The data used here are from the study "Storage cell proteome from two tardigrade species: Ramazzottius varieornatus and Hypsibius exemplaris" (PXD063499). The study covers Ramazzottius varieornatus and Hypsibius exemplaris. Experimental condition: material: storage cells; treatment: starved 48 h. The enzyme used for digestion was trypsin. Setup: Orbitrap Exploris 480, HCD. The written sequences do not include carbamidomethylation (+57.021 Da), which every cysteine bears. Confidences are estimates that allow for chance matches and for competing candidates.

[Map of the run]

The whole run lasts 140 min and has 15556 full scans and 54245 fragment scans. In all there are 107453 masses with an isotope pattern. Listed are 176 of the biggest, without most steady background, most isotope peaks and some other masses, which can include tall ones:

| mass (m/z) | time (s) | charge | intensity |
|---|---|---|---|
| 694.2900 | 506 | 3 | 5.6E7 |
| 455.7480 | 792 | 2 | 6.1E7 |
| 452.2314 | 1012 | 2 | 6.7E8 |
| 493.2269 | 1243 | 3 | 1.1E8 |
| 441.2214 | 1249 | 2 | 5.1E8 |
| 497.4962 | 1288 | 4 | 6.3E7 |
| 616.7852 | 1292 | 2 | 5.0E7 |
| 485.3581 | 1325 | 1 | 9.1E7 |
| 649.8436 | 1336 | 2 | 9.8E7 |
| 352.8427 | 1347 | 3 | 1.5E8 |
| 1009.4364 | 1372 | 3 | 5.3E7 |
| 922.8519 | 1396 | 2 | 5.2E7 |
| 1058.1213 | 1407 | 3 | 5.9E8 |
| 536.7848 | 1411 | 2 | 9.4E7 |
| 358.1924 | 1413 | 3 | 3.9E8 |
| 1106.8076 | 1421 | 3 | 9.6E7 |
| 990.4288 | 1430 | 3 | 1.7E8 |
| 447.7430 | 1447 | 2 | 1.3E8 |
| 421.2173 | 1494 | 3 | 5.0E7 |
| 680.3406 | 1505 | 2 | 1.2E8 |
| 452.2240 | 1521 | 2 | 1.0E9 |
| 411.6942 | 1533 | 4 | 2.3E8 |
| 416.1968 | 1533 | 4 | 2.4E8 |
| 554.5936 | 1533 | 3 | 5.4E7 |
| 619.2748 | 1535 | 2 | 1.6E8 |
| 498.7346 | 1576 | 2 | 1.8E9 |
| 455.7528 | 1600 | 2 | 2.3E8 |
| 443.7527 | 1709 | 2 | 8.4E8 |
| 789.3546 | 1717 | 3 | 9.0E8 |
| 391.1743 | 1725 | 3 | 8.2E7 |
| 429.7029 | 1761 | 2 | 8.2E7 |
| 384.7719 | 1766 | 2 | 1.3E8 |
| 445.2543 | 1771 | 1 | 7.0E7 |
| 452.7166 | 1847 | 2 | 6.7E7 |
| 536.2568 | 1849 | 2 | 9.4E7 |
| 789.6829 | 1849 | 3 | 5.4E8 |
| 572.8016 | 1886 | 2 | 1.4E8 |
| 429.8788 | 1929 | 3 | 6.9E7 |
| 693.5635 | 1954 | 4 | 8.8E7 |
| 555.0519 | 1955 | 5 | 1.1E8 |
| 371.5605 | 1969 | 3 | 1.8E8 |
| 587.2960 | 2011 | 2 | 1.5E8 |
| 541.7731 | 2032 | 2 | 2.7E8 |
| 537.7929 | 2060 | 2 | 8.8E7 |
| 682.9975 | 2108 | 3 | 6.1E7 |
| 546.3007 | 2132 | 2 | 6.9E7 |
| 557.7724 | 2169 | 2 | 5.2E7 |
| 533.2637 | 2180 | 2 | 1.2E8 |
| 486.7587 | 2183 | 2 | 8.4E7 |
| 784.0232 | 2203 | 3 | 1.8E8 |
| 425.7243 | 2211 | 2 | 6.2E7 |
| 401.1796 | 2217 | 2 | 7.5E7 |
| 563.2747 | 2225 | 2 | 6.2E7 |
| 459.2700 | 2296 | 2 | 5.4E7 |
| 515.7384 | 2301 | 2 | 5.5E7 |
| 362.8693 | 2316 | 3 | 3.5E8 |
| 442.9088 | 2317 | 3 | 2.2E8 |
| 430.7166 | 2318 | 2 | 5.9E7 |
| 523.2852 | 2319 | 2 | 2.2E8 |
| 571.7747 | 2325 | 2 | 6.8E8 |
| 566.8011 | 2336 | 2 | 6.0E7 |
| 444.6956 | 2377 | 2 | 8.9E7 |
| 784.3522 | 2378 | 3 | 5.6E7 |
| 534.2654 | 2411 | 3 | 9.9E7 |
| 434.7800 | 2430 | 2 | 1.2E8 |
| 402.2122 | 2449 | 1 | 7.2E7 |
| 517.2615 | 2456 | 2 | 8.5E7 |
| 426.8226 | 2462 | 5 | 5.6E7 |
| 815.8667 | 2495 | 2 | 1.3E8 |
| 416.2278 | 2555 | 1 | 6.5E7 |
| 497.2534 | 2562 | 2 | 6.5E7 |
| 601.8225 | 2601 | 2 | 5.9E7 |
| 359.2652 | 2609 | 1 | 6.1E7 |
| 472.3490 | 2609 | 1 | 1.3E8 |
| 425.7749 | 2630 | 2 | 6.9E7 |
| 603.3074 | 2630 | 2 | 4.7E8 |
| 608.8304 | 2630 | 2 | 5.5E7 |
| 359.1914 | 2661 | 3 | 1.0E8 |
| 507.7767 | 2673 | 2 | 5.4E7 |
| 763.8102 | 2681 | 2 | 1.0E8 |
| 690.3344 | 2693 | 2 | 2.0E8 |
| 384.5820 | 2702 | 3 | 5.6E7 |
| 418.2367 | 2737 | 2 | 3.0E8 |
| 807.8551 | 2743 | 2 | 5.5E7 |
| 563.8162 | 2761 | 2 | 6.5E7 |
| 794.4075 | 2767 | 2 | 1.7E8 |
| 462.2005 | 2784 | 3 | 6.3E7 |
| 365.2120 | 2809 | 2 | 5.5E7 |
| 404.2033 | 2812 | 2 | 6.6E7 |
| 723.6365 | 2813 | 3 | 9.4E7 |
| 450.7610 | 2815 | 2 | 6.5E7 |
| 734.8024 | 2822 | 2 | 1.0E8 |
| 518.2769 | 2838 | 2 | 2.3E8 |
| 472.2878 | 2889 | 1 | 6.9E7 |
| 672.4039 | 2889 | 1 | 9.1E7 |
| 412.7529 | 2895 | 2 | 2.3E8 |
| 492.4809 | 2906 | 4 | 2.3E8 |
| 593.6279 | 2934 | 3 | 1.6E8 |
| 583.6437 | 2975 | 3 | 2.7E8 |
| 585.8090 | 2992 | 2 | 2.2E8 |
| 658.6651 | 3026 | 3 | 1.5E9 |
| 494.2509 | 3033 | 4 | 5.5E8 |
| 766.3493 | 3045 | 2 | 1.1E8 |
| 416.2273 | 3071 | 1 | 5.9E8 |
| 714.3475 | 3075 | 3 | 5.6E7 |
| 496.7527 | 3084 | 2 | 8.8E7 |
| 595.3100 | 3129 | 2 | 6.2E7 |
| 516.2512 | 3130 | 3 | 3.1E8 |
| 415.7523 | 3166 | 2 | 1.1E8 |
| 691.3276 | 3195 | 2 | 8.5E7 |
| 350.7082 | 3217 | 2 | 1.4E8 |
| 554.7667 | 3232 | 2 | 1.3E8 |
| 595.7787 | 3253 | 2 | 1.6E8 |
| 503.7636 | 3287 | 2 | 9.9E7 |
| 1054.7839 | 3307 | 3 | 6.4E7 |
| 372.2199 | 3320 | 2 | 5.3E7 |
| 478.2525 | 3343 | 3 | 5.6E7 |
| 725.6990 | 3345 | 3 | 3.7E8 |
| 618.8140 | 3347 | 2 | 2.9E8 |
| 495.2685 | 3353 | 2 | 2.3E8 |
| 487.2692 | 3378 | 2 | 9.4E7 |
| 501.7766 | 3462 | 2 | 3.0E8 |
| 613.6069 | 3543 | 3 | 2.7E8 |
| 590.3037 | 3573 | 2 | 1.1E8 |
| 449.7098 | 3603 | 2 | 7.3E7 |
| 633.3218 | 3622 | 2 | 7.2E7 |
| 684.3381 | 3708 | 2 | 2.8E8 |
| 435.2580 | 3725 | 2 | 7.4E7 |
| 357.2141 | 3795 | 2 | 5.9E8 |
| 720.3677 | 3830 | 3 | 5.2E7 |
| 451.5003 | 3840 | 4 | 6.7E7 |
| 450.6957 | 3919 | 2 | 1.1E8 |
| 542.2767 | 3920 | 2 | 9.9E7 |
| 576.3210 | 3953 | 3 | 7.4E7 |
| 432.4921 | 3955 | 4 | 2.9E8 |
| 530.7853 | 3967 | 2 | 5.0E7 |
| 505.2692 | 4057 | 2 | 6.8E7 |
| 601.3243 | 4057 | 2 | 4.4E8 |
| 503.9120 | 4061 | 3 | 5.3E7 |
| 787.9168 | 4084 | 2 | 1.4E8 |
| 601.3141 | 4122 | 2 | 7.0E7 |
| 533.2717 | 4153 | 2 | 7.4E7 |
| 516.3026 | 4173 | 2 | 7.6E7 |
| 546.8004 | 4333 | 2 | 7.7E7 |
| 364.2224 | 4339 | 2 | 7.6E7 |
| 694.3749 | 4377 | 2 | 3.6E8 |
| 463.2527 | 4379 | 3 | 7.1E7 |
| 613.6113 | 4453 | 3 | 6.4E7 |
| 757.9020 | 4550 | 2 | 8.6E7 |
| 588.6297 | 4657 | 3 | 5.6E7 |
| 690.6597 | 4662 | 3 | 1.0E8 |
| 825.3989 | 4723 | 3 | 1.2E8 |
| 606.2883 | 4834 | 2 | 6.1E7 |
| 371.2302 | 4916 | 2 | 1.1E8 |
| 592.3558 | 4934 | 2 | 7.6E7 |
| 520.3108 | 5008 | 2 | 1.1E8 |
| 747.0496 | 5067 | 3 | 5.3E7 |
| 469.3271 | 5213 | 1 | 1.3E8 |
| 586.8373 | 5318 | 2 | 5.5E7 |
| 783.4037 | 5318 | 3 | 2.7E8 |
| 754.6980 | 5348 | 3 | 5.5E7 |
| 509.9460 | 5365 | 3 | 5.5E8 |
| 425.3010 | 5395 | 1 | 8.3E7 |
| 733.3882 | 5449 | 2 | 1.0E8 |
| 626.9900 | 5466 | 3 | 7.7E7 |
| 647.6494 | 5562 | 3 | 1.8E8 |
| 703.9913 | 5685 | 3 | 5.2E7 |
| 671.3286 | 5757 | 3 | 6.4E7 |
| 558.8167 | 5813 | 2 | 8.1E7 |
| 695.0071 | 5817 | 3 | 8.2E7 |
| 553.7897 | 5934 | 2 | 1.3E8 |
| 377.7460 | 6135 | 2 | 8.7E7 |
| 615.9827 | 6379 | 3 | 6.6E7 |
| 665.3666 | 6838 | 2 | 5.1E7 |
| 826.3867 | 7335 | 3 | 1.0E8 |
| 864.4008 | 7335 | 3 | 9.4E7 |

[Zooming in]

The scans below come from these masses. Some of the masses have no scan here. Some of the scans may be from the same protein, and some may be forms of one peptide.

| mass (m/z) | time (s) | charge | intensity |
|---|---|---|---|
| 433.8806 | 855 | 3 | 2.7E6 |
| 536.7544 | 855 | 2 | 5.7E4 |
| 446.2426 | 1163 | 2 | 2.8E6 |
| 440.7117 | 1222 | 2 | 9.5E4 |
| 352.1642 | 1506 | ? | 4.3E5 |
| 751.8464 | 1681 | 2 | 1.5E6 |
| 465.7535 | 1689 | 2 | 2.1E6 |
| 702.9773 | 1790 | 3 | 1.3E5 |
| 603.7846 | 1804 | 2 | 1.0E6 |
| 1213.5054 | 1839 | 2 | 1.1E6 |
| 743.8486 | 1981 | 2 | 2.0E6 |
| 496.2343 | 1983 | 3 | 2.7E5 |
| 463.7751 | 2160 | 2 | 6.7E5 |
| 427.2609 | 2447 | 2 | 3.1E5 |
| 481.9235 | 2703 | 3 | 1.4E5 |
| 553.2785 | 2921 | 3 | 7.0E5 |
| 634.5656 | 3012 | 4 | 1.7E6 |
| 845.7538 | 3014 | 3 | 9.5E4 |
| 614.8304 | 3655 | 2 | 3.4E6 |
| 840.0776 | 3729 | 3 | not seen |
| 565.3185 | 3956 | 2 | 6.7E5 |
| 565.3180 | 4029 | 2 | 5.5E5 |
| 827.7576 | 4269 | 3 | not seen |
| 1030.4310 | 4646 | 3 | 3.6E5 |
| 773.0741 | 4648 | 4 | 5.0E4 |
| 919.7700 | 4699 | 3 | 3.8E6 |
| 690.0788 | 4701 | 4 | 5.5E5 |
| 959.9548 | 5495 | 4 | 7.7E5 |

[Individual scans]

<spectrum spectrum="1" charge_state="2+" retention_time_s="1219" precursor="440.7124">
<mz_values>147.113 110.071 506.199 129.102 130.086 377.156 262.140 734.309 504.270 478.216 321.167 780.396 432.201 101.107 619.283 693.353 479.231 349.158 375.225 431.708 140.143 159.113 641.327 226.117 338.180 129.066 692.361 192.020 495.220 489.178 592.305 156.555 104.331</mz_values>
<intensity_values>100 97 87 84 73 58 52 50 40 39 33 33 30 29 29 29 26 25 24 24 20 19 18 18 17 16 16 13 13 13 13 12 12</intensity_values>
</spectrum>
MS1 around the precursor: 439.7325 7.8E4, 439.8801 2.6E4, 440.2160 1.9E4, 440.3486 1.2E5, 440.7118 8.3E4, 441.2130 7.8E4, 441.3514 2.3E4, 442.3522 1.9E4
Possible peptides:
1. (-17.03)-QQHELDK | 0.99
From: WAP domain-containing protein (RvY_12668-1, A0A1D1VKA0)
Explained peaks: 101.107 immonium K, 110.071 immonium H, 129.102 y1-18, 130.086 y1-17, 147.113 y1, 262.140 y2, 321.167 y5(2+), 349.158 a3, 375.225 y3, 377.156 b3, 431.708 p-18(2+), 432.201 p-17(2+), 489.178 b4-17, 495.220 internal HELD, 504.270 y4, 506.199 b4, 619.283 b5, 641.327 y5, 734.309 b6

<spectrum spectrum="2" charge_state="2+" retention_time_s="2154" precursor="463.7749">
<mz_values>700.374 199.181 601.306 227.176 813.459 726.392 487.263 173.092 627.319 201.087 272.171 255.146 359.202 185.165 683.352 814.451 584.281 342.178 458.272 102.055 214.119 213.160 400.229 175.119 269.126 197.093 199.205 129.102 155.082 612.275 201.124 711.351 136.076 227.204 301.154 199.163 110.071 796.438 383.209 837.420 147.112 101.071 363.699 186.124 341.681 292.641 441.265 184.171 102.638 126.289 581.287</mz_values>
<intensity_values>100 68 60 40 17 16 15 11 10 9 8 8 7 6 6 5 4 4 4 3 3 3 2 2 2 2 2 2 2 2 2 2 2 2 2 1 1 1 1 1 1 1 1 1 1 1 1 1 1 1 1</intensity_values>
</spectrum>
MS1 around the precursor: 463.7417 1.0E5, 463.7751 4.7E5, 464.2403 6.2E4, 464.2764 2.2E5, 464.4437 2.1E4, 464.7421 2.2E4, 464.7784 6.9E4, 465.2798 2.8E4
Possible peptides:
1. LLVNSQPR | 0.99
From: WAP domain-containing protein (RvY_12668-1, A0A1D1VKA0)
Explained peaks: 101.071 immonium Q, 175.119 y1, 185.165 internal LV-28, 186.124 internal VN-28, 199.181 a2, 213.160 internal LV, 214.119 internal VN, 227.176 b2, 255.146 y2-17, 272.171 y2, 292.641 y5-17(2+), 301.154 y5(2+), 341.681 y6-18(2+), 342.178 y6-17(2+), 400.229 y3, 487.263 y4, 584.281 y5-17, 601.306 y5, 683.352 y6-17, 700.374 y6, 796.438 y7-17, 813.459 y7

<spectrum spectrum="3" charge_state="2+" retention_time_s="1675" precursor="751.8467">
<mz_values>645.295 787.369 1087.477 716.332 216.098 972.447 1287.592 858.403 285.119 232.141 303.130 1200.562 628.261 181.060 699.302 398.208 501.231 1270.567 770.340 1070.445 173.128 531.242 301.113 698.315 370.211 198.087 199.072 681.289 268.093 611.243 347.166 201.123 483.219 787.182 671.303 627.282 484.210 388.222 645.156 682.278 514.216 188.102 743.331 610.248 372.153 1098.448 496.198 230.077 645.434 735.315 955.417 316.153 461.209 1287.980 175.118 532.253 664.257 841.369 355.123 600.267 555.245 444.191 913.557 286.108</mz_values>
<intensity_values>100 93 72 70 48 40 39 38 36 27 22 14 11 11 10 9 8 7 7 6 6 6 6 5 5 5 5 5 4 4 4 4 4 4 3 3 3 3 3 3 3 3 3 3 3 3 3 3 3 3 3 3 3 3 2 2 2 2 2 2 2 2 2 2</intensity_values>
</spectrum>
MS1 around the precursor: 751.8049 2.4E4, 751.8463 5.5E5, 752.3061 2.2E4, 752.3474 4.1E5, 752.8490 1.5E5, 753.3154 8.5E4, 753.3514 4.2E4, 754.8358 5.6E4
Possible peptides:
1. SQSIDNAAAP(+15.99)ANDGR | 0.75
2. something unlisted | 0.25
From: WAP domain-containing protein (RvY_12668-1, A0A1D1VKA0), if the peptide is right
Explained peaks: 173.128 internal SI-28, 175.118 y1, 188.102 a2, 198.087 b2-18, 199.072 b2-17, 201.123 internal SI, 216.098 b2, 230.077 internal DN, 232.141 y2, 285.119 b3-18, 286.108 b3-17, 301.113 internal DNA, 303.130 b3, 316.153 internal SID, 347.166 y3, 372.153 internal DNAA, 398.208 b4-18, 444.191 y4-17, 461.209 y4, 514.216 b5-17, 531.242 b5, 532.253 y5, 627.282 b6-18, 628.261 b6-17, 645.295 b6, 698.315 b7-18, 699.302 b7-17, 716.332 b7, 743.331 p-17(2+), 770.340 b8-17, 787.369 b8, 841.369 b9-17, 858.403 b9, 955.417 y10-17, 972.447 y10, 1070.445 y11-17, 1087.477 y11, 1200.562 y12, 1270.567 y13-17, 1287.592 y13

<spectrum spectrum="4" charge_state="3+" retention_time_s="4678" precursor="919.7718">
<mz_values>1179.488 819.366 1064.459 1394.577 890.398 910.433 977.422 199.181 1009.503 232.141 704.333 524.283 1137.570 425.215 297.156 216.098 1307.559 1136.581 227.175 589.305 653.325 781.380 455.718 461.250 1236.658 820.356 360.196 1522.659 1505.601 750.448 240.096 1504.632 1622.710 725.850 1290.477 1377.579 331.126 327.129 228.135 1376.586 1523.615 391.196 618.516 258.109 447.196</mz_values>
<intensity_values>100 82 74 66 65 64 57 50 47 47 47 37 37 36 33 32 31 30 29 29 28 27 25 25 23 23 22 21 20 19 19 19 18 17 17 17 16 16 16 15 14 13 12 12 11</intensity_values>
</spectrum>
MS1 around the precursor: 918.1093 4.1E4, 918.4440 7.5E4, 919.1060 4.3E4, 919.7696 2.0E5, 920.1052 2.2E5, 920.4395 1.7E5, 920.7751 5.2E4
Possible peptides:
1. LIPAQQVEQEVQSQDSSADDQTQGR | 0.99
From: WAP domain-containing protein (RvY_12668-1, A0A1D1VKA0)
Explained peaks: 199.181 a2, 216.098 internal QS, 227.175 b2, 228.135 internal QV, 232.141 y2, 240.096 internal EQ-18, 258.109 internal EQ, 297.156 internal PAQ, 331.126 internal SQD, 360.196 y3, 425.215 internal PAQQ, 461.250 y4, 524.283 internal PAQQV, 589.305 y5, 653.325 internal PAQQVE, 704.333 y6, 750.448 b7, 819.366 y7, 890.398 y8, 977.422 y9, 1064.459 y10, 1136.581 b10, 1179.488 y11, 1307.559 y12, 1376.586 y13-18, 1377.579 y13-18 isotope, 1394.577 y13, 1504.632 y14-18, 1505.601 y14-17, 1522.659 y14

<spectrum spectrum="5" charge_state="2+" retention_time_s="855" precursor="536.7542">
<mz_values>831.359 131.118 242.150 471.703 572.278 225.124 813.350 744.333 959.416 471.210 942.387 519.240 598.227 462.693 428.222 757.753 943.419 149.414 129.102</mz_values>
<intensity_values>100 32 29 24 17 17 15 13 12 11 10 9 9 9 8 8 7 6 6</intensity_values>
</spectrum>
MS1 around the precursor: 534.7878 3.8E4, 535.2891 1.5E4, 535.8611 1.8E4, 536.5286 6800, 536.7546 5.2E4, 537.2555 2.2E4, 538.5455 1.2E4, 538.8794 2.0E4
Possible peptides:
1. IQSGDGSHGSK | 0.99
From: WAP domain-containing protein (RvY_12668-1, A0A1D1VKA0)
Explained peaks: 129.102 y1-18, 225.124 b2-17, 242.150 b2, 428.222 y4, 471.210 y10-18(2+), 471.703 y10-17(2+), 572.278 y6, 744.333 y8, 813.350 y9-18, 831.359 y9, 942.387 y10-17, 959.416 y10

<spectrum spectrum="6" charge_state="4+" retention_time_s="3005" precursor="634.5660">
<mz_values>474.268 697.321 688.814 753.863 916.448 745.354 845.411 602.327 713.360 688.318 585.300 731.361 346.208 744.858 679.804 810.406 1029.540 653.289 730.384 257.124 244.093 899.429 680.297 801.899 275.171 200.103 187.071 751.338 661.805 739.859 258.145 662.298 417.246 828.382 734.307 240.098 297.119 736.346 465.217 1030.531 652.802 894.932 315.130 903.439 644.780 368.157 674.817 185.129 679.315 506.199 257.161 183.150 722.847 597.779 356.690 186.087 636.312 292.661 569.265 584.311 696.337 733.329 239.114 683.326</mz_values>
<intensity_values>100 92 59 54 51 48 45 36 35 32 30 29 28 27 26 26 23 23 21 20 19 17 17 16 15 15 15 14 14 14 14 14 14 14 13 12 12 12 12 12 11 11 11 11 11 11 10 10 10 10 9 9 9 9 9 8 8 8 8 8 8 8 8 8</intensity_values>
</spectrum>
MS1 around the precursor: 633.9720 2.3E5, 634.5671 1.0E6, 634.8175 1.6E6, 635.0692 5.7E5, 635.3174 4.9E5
Possible peptides:
1. QQHELDKEEGQALLADQQGAAQK | 0.99
From: WAP domain-containing protein (RvY_12668-1, A0A1D1VKA0)
Explained peaks: 185.129 internal AL, 186.087 internal GQ, 187.071 internal EG, 200.103 internal QA, 239.114 b2-18, 240.098 b2-17, 244.093 internal DQ, 257.124 b2, 257.161 y2-18, 258.145 y2-17, 275.171 y2, 297.119 internal EGQ-18, 315.130 internal EGQ, 346.208 y3, 417.246 y4, 465.217 b12(3+), 474.268 y5, 506.199 b4-17, 569.265 b9(2+), 585.300 y6-17, 597.779 b10(2+), 602.327 y6, 636.312 b5, 652.802 b11-18(2+), 653.289 b11-17(2+), 661.805 b11(2+), 688.318 b12-18(2+), 688.814 b12-17(2+), 697.321 b12(2+), 713.360 y7-17, 730.384 y7, 733.329 b6-18, 734.307 b6-17, 744.858 b13-18(2+), 745.354 b13-17(2+), 751.338 b6, 753.863 b13(2+), 801.899 b14-17(2+), 810.406 b14(2+), 828.382 y8-17, 845.411 y8, 894.932 b16-17(2+), 899.429 y9-17, 903.439 b16(2+), 916.448 y9, 1029.540 y10

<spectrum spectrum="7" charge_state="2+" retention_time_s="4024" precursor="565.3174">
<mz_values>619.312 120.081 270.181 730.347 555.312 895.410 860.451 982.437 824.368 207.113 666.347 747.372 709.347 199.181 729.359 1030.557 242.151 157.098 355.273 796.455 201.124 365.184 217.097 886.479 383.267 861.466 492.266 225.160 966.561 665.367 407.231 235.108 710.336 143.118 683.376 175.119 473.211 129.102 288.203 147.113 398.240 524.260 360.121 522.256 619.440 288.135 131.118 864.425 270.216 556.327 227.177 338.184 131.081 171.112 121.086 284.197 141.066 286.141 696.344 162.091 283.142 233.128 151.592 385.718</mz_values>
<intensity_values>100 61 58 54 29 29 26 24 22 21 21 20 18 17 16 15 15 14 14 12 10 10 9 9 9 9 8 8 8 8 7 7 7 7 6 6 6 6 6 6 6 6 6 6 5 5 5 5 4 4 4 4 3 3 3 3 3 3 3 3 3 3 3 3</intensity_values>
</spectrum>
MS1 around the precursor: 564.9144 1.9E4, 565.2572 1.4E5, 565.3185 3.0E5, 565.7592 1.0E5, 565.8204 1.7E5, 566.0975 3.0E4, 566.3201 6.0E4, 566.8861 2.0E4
Possible peptides:
1. VGLIQPDM(+15.99)LK | 0.99
From: WAP domain-containing protein (RvY_12668-1, A0A1D1VKA0)
Explained peaks: 129.102 a2, 143.118 internal GL-28, 147.113 y1, 157.098 b2, 171.112 internal GL, 199.181 internal LI-28, 227.177 internal LI, 242.151 internal IQ, 270.181 b3, 284.197 internal GLI, 355.273 a4, 360.121 internal PDM(+15.99), 365.184 y6-18(2+), 383.267 b4, 407.231 y3, 522.256 y4, 555.312 y5-64, 619.312 y5, 683.376 y6-64, 729.359 y6-18, 730.347 y6-17, 747.372 y6, 796.455 y7-64, 860.451 y7, 966.561 y9-64, 1030.557 y9
Another precursor seems to contribute: FSADGQWYR (2+, m/z 565.26): 175.119 y1, 235.108 b2, 338.184 y2, 524.260 y3, 824.368 y6, 895.410 y7, 982.437 y8

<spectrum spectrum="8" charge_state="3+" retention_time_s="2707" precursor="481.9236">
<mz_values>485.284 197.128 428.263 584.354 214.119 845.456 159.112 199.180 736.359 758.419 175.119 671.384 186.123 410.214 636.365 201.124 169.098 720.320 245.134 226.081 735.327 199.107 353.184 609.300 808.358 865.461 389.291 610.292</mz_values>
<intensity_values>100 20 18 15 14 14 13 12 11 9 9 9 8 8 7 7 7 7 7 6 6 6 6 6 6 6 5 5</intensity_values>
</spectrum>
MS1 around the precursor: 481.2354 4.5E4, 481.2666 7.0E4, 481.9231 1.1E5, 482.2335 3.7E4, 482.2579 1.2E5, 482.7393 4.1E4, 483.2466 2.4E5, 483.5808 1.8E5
Possible peptides:
1. VNAGASVSSSVGGPVR | 0.99
From: WAP domain-containing protein (RvY_12668-1, A0A1D1VKA0)
Explained peaks: 175.119 y1, 186.123 y3(2+), 197.128 internal PV, 214.119 b2, 428.263 y4, 485.284 y5, 584.354 y6, 671.384 y7, 758.419 y8, 845.456 y9

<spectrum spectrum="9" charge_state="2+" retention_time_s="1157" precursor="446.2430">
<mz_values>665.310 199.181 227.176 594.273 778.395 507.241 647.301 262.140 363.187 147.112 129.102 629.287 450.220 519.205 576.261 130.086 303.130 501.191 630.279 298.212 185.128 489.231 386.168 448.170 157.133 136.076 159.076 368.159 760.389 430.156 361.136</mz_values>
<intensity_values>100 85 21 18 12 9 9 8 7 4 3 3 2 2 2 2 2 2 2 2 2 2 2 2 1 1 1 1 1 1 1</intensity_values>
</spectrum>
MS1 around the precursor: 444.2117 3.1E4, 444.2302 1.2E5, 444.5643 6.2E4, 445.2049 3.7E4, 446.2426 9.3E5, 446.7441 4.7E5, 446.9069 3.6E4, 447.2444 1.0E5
Possible peptides:
1. LIASGSTDK | 0.99
From: WAP domain-containing protein (RvY_12668-1, A0A1D1VKA0)
Explained peaks: 129.102 y1-18, 130.086 y1-17, 147.112 y1, 157.133 internal IA-28, 159.076 internal AS, 185.128 internal IA, 199.181 a2, 227.176 b2, 262.140 y2, 298.212 b3, 303.130 internal ASGS, 361.136 internal GSTD, 363.187 y3, 450.220 y4, 489.231 y5-18, 507.241 y5, 576.261 y6-18, 594.273 y6, 647.301 y7-18, 665.310 y7, 760.389 y8-18, 778.395 y8

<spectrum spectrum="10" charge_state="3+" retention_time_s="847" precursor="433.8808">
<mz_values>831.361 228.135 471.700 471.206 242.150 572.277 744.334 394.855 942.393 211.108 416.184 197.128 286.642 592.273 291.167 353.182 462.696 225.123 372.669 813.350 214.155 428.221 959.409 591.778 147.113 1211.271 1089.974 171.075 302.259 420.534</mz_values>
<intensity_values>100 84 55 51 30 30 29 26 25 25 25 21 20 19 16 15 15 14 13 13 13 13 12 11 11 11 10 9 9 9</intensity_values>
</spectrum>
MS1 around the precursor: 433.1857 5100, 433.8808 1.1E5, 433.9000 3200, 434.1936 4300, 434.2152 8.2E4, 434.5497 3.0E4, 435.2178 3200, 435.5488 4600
Compared with scan 5, the neutral mass is about 227.13 Da heavier. The two peak together, so the shorter may have broken off the longer in the ion source. Shared peaks include that scan's y4, y6, y8, y9 and y10.
Possible peptides:
1. VQIQSGDGSHGSK | 0.99
From: WAP domain-containing protein (RvY_12668-1, A0A1D1VKA0)
Explained peaks: 147.113 y1, 211.108 b2-17, 214.155 internal QI-28, 228.135 b2, 242.150 internal QI, 286.642 y6(2+), 291.167 y3, 372.669 y8(2+), 416.184 y9(2+), 428.221 y4, 471.206 y10-18(2+), 471.700 y10-17(2+), 572.277 y6, 591.778 y12-18(2+), 592.273 y12-17(2+), 744.334 y8, 813.350 y9-18, 831.361 y9, 942.393 y10-17, 959.409 y10

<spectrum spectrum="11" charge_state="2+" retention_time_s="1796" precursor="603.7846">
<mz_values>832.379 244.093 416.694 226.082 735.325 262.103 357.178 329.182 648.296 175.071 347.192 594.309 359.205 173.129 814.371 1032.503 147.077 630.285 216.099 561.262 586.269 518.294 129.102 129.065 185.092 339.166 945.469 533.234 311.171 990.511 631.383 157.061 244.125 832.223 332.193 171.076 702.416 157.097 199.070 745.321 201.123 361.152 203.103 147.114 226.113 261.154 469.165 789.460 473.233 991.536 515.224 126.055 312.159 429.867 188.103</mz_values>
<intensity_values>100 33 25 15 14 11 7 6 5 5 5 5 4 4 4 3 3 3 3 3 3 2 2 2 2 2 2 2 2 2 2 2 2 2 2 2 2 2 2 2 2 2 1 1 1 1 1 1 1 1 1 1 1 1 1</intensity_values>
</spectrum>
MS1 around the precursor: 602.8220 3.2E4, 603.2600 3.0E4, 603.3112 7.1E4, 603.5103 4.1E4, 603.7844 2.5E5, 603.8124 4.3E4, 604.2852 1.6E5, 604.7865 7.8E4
Possible peptides:
1. SSSLPSSSDRPS | 0.99
From: WAP domain-containing protein (RvY_12668-1, A0A1D1VKA0)
Explained peaks: 147.077 a2, 157.061 b2-18, 173.129 internal SL-28, 175.071 b2, 185.092 y2-18, 201.123 internal SL, 203.103 y2, 244.093 b3-18, 262.103 b3, 357.178 b4-18, 359.205 y3, 416.694 y8(2+), 473.233 y9(2+), 561.262 y5, 630.285 y6-18, 648.296 y6, 735.325 y7, 814.371 y8-18, 832.379 y8, 945.469 y9, 1032.503 y10

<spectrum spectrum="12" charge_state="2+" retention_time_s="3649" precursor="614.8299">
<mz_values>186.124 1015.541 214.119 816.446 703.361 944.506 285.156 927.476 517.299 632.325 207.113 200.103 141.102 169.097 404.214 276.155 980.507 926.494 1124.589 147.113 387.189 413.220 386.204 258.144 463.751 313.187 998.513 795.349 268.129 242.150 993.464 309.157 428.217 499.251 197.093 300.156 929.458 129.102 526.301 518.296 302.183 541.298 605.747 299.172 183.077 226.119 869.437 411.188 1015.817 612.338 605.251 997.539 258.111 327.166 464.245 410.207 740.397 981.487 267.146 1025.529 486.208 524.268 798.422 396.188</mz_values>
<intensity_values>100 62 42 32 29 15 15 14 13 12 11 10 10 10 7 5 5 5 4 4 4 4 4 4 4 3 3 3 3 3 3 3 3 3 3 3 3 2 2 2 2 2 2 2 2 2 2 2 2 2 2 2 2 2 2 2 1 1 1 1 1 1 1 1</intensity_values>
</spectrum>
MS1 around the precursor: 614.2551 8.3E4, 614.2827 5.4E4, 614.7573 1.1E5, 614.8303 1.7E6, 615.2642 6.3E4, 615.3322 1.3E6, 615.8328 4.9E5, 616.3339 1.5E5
Possible peptides:
1. NVAQLADLQEK | 0.99
From: WAP domain-containing protein (RvY_12668-1, A0A1D1VKA0)
Explained peaks: 129.102 y1-18, 147.113 y1, 186.124 a2, 197.093 b2-17, 200.103 internal AQ, 214.119 b2, 242.150 internal QL, 258.111 internal QE, 258.144 y2-18, 267.146 b3-18, 268.129 b3-17, 276.155 y2, 285.156 b3, 299.172 internal VAQ, 300.156 internal LAD, 313.187 internal AQL, 386.204 y3-18, 387.189 y3-17, 396.188 b4-17, 404.214 y3, 428.217 internal QLAD, 463.751 y8-18(2+), 464.245 y8-17(2+), 517.299 y4, 526.301 b5, 632.325 y5, 703.361 y6, 816.446 y7, 926.494 y8-18, 927.476 y8-17, 944.506 y8, 997.539 y9-18, 998.513 y9-17, 1015.541 y9

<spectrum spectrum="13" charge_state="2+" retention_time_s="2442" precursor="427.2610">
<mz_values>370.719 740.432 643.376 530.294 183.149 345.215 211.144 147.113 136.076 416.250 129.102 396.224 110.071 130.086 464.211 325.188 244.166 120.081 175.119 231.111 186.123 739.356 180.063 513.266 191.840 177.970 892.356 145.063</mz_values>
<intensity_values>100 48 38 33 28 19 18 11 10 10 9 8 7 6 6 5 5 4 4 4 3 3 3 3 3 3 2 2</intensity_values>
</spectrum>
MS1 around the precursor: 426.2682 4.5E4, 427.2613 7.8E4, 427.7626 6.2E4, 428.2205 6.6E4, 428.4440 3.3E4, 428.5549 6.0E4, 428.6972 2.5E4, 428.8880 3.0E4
Possible peptides:
1. LPLNAPTK | 0.98
From: WAP domain-containing protein (RvY_12668-1, A0A1D1VKA0)
Explained peaks: 129.102 y1-18, 130.086 y1-17, 147.113 y1, 183.149 a2, 211.144 b2, 325.188 internal PLN, 345.215 y3, 370.719 y7(2+), 396.224 internal PLNA, 416.250 y4, 513.266 y5-17, 530.294 y5, 643.376 y6, 740.432 y7

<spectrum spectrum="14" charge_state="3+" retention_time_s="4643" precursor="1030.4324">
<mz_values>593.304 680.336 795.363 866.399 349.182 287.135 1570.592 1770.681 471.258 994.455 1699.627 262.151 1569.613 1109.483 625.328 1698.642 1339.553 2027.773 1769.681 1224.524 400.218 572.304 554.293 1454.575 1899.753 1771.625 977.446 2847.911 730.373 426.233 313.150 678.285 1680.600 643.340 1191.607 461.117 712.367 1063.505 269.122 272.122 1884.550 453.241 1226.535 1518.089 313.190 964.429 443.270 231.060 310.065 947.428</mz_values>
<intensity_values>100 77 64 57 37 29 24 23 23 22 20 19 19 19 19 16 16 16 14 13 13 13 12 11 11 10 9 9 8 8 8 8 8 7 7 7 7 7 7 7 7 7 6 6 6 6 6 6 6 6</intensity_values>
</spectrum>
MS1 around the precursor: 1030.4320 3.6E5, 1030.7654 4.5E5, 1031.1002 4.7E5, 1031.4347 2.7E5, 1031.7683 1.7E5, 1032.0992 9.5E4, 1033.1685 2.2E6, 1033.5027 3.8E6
Possible peptides:
1. SAQLATASSM(+15.99)VGAEAEDDDDDQADSPFSSR | 0.99
From: WAP domain-containing protein (RvY_12668-1, A0A1D1VKA0)
Explained peaks: 231.060 internal DD, 262.151 y2, 269.122 b3-18, 272.122 internal AEA, 287.135 b3, 349.182 y3, 400.218 b4, 453.241 b5-18, 461.117 internal DDDD, 471.258 b5, 554.293 b6-18, 572.304 b6, 593.304 y5, 625.328 b7-18, 643.340 b7, 680.336 y6, 712.367 b8-18, 730.373 b8, 795.363 y7, 866.399 y8, 947.428 b10-17, 964.429 b10, 977.446 y9-17, 994.455 y9, 1063.505 b11, 1109.483 y10, 1224.524 y11, 1339.553 y12, 1454.575 y13, 1569.613 y14, 1680.600 y15-18, 1698.642 y15, 1769.681 y16, 1770.681 y16 isotope

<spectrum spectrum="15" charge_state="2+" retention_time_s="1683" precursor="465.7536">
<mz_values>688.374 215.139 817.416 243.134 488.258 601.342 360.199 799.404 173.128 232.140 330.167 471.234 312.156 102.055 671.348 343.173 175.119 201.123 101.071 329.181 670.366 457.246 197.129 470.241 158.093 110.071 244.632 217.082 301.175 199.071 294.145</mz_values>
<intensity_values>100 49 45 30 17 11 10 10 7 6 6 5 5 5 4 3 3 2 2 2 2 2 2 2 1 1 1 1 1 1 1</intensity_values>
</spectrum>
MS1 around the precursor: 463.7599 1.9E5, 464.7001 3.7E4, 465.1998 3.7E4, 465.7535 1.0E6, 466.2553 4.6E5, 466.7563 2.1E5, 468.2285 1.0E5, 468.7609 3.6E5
Possible peptides:
1. IESLQQGR | 0.99
From: WAP domain-containing protein (RvY_12668-1, A0A1D1VKA0)
Explained peaks: 101.071 immonium Q, 102.055 immonium E, 158.093 y1-17, 173.128 internal SL-28, 175.119 y1, 199.071 internal ES-18, 201.123 internal SL, 215.139 a2, 217.082 internal ES, 232.140 y2, 243.134 b2, 244.632 y4(2+), 301.175 y5(2+), 312.156 b3-18, 329.181 internal SLQ, 330.167 b3, 343.173 y3-17, 360.199 y3, 457.246 p-17(2+), 471.234 y4-17, 488.258 y4, 601.342 y5, 670.366 y6-18, 671.348 y6-17, 688.374 y6, 799.404 y7-18, 817.416 y7

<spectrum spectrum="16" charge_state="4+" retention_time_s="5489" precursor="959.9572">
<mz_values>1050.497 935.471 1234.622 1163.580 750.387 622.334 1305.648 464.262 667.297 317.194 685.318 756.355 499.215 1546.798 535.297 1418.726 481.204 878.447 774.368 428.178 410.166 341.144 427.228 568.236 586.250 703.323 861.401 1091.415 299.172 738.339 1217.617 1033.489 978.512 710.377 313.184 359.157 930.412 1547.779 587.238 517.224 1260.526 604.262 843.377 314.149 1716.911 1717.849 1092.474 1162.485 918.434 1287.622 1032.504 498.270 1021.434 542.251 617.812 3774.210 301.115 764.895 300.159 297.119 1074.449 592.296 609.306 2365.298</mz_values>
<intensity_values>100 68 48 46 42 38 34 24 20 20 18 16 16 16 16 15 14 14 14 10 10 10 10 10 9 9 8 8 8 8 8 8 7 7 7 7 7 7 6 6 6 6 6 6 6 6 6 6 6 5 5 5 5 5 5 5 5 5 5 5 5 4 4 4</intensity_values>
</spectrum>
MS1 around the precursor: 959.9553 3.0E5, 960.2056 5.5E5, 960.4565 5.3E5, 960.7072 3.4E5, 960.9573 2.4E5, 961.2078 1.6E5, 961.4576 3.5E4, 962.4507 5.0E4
Possible peptides:
1. ETQSASVASSGSGEGSDQQAQQGIQLAALDGQQSAFAAR | 0.99
From: WAP domain-containing protein (RvY_12668-1, A0A1D1VKA0)
Explained peaks: 299.172 internal QGI, 301.115 internal DGQ, 317.194 y3, 341.144 b3-18, 359.157 b3, 427.228 internal QQGI, 428.178 b4-18, 464.262 y4, 499.215 b5-18, 517.224 b5, 535.297 y5, 586.250 b6-18, 587.238 b6-17, 604.262 b6, 609.306 y12-17(2+), 617.812 y12(2+), 622.334 y6, 685.318 b7-18, 703.323 b7, 750.387 y7, 756.355 b8-18, 764.895 y15-18(2+), 774.368 b8, 843.377 b9-18, 861.401 b9, 878.447 y8, 918.434 y9-17, 930.412 b10-18, 935.471 y9, 978.512 y19-17(2+), 1032.504 y10-18, 1033.489 y10-17, 1050.497 y10, 1092.474 b12, 1163.580 y11, 1234.622 y12, 1260.526 b14-18, 1287.622 y13-18, 1305.648 y13, 1418.726 y14, 1546.798 y15, 1716.911 y17

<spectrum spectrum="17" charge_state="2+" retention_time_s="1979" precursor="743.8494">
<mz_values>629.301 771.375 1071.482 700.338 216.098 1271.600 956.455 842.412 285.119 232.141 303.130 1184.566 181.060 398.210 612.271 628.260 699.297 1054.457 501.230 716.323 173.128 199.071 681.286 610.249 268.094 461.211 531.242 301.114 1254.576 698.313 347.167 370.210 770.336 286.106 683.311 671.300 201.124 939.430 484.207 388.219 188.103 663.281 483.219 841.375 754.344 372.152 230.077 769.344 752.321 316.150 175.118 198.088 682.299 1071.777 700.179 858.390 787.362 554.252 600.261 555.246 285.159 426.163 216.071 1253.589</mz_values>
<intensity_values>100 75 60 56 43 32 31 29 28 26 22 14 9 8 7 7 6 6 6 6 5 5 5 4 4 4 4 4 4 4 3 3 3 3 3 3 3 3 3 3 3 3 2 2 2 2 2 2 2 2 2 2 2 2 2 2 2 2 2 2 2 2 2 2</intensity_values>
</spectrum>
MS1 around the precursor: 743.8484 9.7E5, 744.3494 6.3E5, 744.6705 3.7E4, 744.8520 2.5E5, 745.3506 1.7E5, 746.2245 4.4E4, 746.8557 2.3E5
Possible peptides:
1. SQSIDNAAAPANDGR | 0.99
From: WAP domain-containing protein (RvY_12668-1, A0A1D1VKA0)
Explained peaks: 173.128 internal SI-28, 175.118 y1, 188.103 a2, 198.088 b2-18, 199.071 b2-17, 201.124 internal SI, 216.098 b2, 230.077 internal DN, 232.141 y2, 285.119 b3-18, 286.106 b3-17, 301.114 internal DNA, 303.130 b3, 316.150 internal SID, 347.167 y3, 372.152 internal DNAA, 461.211 y4, 531.242 b5, 612.271 y6-17, 628.260 b6-17, 629.301 y6, 683.311 y7-17, 698.313 b7-18, 699.297 b7-17, 700.338 y7, 716.323 b7, 754.344 y8-17, 769.344 b8-18, 770.336 b8-17, 771.375 y8, 787.362 b8, 841.375 b9-17, 842.412 y9, 858.390 b9, 939.430 y10-17, 956.455 y10, 1054.457 y11-17, 1071.482 y11, 1184.566 y12, 1253.589 y13-18, 1254.576 y13-17, 1271.600 y13

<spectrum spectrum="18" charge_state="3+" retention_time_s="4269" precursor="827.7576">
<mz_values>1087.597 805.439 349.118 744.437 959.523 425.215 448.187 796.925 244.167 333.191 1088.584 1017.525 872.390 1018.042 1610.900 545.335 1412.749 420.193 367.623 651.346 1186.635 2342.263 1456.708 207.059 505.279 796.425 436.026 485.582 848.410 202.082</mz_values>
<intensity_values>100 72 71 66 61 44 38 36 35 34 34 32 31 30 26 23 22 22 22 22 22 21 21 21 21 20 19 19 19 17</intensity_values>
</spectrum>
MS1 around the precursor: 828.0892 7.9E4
Possible peptides:
1. SNM(+15.99)VPAAGQPGPATVQSQGAALVASR | 0.90
From: WAP domain-containing protein (RvY_12668-1, A0A1D1VKA0)
Explained peaks: 202.082 b2, 333.191 y3, 349.118 b3, 420.193 a4, 425.215 internal PAAGQ, 448.187 b4, 545.335 y5, 744.437 y8, 796.425 y17-18(2+), 796.925 y17-17(2+), 805.439 y17(2+), 872.390 b9, 959.523 y10, 1017.525 y22(2+), 1087.597 y11, 1186.635 y12

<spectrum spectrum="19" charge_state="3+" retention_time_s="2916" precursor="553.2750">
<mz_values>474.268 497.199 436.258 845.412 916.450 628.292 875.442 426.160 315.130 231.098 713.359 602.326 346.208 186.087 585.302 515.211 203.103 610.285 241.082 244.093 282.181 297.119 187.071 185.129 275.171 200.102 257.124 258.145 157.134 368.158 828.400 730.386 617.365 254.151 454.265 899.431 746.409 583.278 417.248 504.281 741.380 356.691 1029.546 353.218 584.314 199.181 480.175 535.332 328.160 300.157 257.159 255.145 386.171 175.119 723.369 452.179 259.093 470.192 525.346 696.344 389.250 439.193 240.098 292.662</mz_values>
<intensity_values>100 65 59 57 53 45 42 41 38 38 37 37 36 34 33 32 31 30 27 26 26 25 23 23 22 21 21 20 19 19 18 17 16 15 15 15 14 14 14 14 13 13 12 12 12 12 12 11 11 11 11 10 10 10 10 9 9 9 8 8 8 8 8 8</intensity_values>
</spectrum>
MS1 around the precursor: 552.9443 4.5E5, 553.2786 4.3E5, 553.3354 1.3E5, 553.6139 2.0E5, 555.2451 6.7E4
Possible peptides:
1. EEGQALLADQQGAAQK picked at isotope +1 | 0.90
From: WAP domain-containing protein (RvY_12668-1, A0A1D1VKA0)
Explained peaks: 157.134 internal AL-28, 185.129 internal AL, 186.087 internal GQ, 187.071 internal EG, 200.102 internal QA, 231.098 a2, 241.082 b2-18, 244.093 internal DQ, 257.124 internal QQ, 257.159 y2-18, 258.145 y2-17, 259.093 b2, 275.171 y2, 297.119 internal EGQ-18, 300.157 internal LAD, 315.130 internal EGQ, 328.160 internal QGAA, 346.208 y3, 417.248 y4, 426.160 b4-18, 474.268 y5, 497.199 b5-18, 515.211 b5, 585.302 y6-17, 602.326 y6, 610.285 b6-18, 628.292 b6, 713.359 y7-17, 723.369 b7-18, 730.386 y7, 741.380 b7, 845.412 y8, 899.431 y9-17, 916.450 y9

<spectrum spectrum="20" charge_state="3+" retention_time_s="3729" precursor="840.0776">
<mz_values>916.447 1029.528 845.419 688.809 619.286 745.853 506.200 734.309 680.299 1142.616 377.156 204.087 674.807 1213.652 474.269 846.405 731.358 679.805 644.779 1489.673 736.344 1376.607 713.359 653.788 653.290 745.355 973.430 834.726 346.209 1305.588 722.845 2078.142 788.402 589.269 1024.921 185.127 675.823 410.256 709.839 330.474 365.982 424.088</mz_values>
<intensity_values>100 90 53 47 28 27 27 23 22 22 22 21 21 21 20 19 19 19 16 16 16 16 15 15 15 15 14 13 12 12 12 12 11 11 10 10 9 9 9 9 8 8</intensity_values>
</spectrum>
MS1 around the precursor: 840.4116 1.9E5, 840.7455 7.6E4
Compared with scan 6, the neutral mass is about 17.02 Da lighter. Recurring here: that scan's y3, y5, y8, y9 and y10. Moved by the same mass, divided by the ion's charge: scan 6's b5 to 619.286, b6 to 734.309, b10(2+) to 589.269, b11(2+) to 653.290, b12(2+) to 688.809.
Possible peptides:
1. (-17.03)-QQHELDKEEGQALLADQQGAAQK | 0.99
From: WAP domain-containing protein (RvY_12668-1, A0A1D1VKA0)
Explained peaks: 185.127 internal AL, 346.209 y3, 377.156 b3, 474.269 y5, 506.200 b4, 589.269 b10(2+), 619.286 b5, 644.779 b11-17(2+), 653.290 b11(2+), 653.788 b11(2+) isotope, 679.805 b12-18(2+), 680.299 b12-17(2+), 688.809 b12(2+), 713.359 y7-17, 734.309 b6, 736.344 b13-18(2+), 745.355 b13(2+), 845.419 y8, 916.447 y9, 973.430 b8-18, 1029.528 y10, 1142.616 y11, 1213.652 y12, 1305.588 b11, 1376.607 b12, 1489.673 b13

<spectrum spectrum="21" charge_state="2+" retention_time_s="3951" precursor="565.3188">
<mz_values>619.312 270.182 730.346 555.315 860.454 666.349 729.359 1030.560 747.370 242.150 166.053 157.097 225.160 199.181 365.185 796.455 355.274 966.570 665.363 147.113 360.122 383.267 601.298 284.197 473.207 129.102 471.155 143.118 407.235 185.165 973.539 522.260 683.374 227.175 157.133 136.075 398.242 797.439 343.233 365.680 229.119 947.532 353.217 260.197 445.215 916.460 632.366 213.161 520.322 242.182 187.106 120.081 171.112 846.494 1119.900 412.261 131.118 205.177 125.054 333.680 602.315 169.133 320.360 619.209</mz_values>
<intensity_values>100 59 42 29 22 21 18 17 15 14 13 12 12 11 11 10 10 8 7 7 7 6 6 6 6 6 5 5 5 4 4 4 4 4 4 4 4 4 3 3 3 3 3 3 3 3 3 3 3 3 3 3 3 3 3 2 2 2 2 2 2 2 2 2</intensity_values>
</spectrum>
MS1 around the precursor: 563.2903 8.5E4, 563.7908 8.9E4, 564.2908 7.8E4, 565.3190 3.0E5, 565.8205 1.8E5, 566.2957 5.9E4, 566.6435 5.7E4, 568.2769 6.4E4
Same precursor as scan 7. Shared peaks include scan 7's b4, y1, y3, y4, y5, y6, y7 and y9.
Possible peptides:
1. VGLIQPDM(+15.99)LK | 0.99
From: WAP domain-containing protein (RvY_12668-1, A0A1D1VKA0)
Explained peaks: 129.102 a2, 143.118 internal GL-28, 147.113 y1, 157.097 b2, 171.112 internal GL, 199.181 internal LI-28, 227.175 internal LI, 242.150 internal IQ, 260.197 y2, 270.182 b3, 284.197 internal GLI, 343.233 y3-64, 360.122 internal PDM(+15.99), 365.185 y6-18(2+), 365.680 y6-17(2+), 383.267 b4, 407.235 y3, 473.207 internal PDM(+15.99)L, 522.260 y4, 555.315 y5-64, 601.298 y5-18, 619.312 y5, 683.374 y6-64, 729.359 y6-18, 730.346 y6-17, 747.370 y6, 796.455 y7-64, 860.454 y7, 973.539 y8, 1030.560 y9

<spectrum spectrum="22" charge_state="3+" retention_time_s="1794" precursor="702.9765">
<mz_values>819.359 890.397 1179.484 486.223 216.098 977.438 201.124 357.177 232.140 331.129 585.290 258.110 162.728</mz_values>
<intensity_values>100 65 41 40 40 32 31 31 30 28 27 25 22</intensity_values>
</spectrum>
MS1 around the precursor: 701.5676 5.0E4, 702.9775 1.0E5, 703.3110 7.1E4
Against scan 4, this peptide measures about 650.39 Da lighter. Recurring here: that scan's y2, y7, y8, y9 and y11.
Possible peptides:
1. VEQEVQSQDSSADDQTQGR | 0.90
From: WAP domain-containing protein (RvY_12668-1, A0A1D1VKA0)
Explained peaks: 201.124 a2, 216.098 internal QS, 232.140 y2, 258.110 internal EQ, 357.177 b3, 486.223 b4, 585.290 b5, 819.359 y7, 890.397 y8, 977.438 y9, 1179.484 y11

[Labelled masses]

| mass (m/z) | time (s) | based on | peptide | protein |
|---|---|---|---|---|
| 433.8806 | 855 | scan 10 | VQIQSGDGSHGSK | WAP domain-containing protein (A0A1D1VKA0) |
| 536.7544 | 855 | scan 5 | IQSGDGSHGSK | WAP domain-containing protein (A0A1D1VKA0) |
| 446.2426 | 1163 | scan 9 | LIASGSTDK | WAP domain-containing protein (A0A1D1VKA0) |
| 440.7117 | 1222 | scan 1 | (-17.03)-QQHELDK | WAP domain-containing protein (A0A1D1VKA0) |
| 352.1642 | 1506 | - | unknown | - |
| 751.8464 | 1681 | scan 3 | SQSIDNAAAP(+15.99)ANDGR (uncertain) | WAP domain-containing protein (A0A1D1VKA0), if the peptide is right |
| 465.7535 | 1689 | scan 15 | IESLQQGR | WAP domain-containing protein (A0A1D1VKA0) |
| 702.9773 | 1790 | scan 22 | VEQEVQSQDSSADDQTQGR | WAP domain-containing protein (A0A1D1VKA0) |
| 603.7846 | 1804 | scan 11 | SSSLPSSSDRPS | WAP domain-containing protein (A0A1D1VKA0) |
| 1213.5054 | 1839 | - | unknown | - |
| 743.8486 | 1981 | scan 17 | SQSIDNAAAPANDGR | WAP domain-containing protein (A0A1D1VKA0) |
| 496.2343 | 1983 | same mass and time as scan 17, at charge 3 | SQSIDNAAAPANDGR | WAP domain-containing protein (A0A1D1VKA0) |
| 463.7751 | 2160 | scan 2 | LLVNSQPR | WAP domain-containing protein (A0A1D1VKA0) |
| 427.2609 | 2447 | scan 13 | LPLNAPTK | WAP domain-containing protein (A0A1D1VKA0) |
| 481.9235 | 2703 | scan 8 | VNAGASVSSSVGGPVR | WAP domain-containing protein (A0A1D1VKA0) |
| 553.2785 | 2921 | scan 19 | EEGQALLADQQGAAQK picked at isotope +1 | WAP domain-containing protein (A0A1D1VKA0) |
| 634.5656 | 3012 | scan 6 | QQHELDKEEGQALLADQQGAAQK | WAP domain-containing protein (A0A1D1VKA0) |
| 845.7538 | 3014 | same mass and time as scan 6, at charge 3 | QQHELDKEEGQALLADQQGAAQK | WAP domain-containing protein (A0A1D1VKA0) |
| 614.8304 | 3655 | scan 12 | NVAQLADLQEK | WAP domain-containing protein (A0A1D1VKA0) |
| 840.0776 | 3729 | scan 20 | (-17.03)-QQHELDKEEGQALLADQQGAAQK | WAP domain-containing protein (A0A1D1VKA0) |
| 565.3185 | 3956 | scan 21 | VGLIQPDM(+15.99)LK | WAP domain-containing protein (A0A1D1VKA0) |
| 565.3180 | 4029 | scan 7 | VGLIQPDM(+15.99)LK | WAP domain-containing protein (A0A1D1VKA0) |
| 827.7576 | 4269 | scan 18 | SNM(+15.99)VPAAGQPGPATVQSQGAALVASR | WAP domain-containing protein (A0A1D1VKA0) |
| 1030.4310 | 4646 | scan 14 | SAQLATASSM(+15.99)VGAEAEDDDDDQADSPFSSR | WAP domain-containing protein (A0A1D1VKA0) |
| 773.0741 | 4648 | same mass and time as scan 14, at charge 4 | SAQLATASSM(+15.99)VGAEAEDDDDDQADSPFSSR | WAP domain-containing protein (A0A1D1VKA0) |
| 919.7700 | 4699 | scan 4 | LIPAQQVEQEVQSQDSSADDQTQGR | WAP domain-containing protein (A0A1D1VKA0) |
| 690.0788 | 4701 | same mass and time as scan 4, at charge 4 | LIPAQQVEQEVQSQDSSADDQTQGR | WAP domain-containing protein (A0A1D1VKA0) |
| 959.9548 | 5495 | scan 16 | ETQSASVASSGSGEGSDQQAQQGIQLAALDGQQSAFAAR | WAP domain-containing protein (A0A1D1VKA0) |

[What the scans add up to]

- Scans 1, 2, 4, 5, 6, 7, 8, 9, 10, 11, 12, 13, 14, 15, 16, 17, 18, 19, 20, 21 and 22: 19 peptides of WAP domain-containing protein (RvY_12668-1, A0A1D1VKA0). These scans cover residues 48-60, 164-171, 202-224, 266-331, 453-464, 472-479, 543-581, 592-632, 646-660, 674-692 and 696-704 of its 715 residues. Scan 3 may belong here too.